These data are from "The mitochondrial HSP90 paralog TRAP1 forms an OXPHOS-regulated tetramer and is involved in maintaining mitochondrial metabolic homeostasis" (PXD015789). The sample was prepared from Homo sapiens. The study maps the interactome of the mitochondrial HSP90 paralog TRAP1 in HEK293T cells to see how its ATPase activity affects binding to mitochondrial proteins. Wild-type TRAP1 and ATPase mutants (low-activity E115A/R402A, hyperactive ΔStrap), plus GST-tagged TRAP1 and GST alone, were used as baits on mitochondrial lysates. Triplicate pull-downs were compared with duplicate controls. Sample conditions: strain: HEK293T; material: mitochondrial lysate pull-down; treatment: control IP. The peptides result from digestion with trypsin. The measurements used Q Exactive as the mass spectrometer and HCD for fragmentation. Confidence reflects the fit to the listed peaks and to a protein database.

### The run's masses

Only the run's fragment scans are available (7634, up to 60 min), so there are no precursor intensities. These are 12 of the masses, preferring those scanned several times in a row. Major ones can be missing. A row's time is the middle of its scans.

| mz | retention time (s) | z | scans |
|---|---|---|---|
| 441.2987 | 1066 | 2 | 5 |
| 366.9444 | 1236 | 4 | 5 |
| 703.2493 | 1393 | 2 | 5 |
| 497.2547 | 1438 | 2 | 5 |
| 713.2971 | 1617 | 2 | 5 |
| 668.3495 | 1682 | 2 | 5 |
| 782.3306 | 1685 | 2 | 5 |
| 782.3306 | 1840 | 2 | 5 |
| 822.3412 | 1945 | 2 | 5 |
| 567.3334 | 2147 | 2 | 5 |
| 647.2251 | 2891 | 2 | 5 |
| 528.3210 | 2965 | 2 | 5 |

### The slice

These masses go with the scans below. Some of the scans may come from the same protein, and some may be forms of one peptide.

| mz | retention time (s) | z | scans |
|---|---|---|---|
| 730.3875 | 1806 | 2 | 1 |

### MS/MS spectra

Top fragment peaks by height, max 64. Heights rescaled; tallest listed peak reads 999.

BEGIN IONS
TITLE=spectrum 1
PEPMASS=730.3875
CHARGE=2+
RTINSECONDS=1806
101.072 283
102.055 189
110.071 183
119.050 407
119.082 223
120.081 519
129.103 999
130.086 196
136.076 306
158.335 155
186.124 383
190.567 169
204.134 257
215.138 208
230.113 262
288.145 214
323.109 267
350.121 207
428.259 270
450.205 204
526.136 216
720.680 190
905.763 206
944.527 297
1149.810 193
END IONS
Fragment assignments:
mz,ion
101.072,imm. Q
102.055,imm. E
129.103,y(1)-18
130.086,y(1)-17
186.124,y(2)-18
204.134,y(2)
Leading candidate: KAVQGAELSEAGNGK selected as M+1 (55%)
Source protein: Zinc finger ZZ-type and EF-hand domain-containing protein 1 (ZZEF1, O43149), if the peptide is right

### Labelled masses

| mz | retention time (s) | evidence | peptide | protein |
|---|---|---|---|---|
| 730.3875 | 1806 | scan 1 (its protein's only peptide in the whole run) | KAVQGAELSEAGNGK selected as M+1 (uncertain) | ZZEF1, if the peptide is right (rests on one peptide) |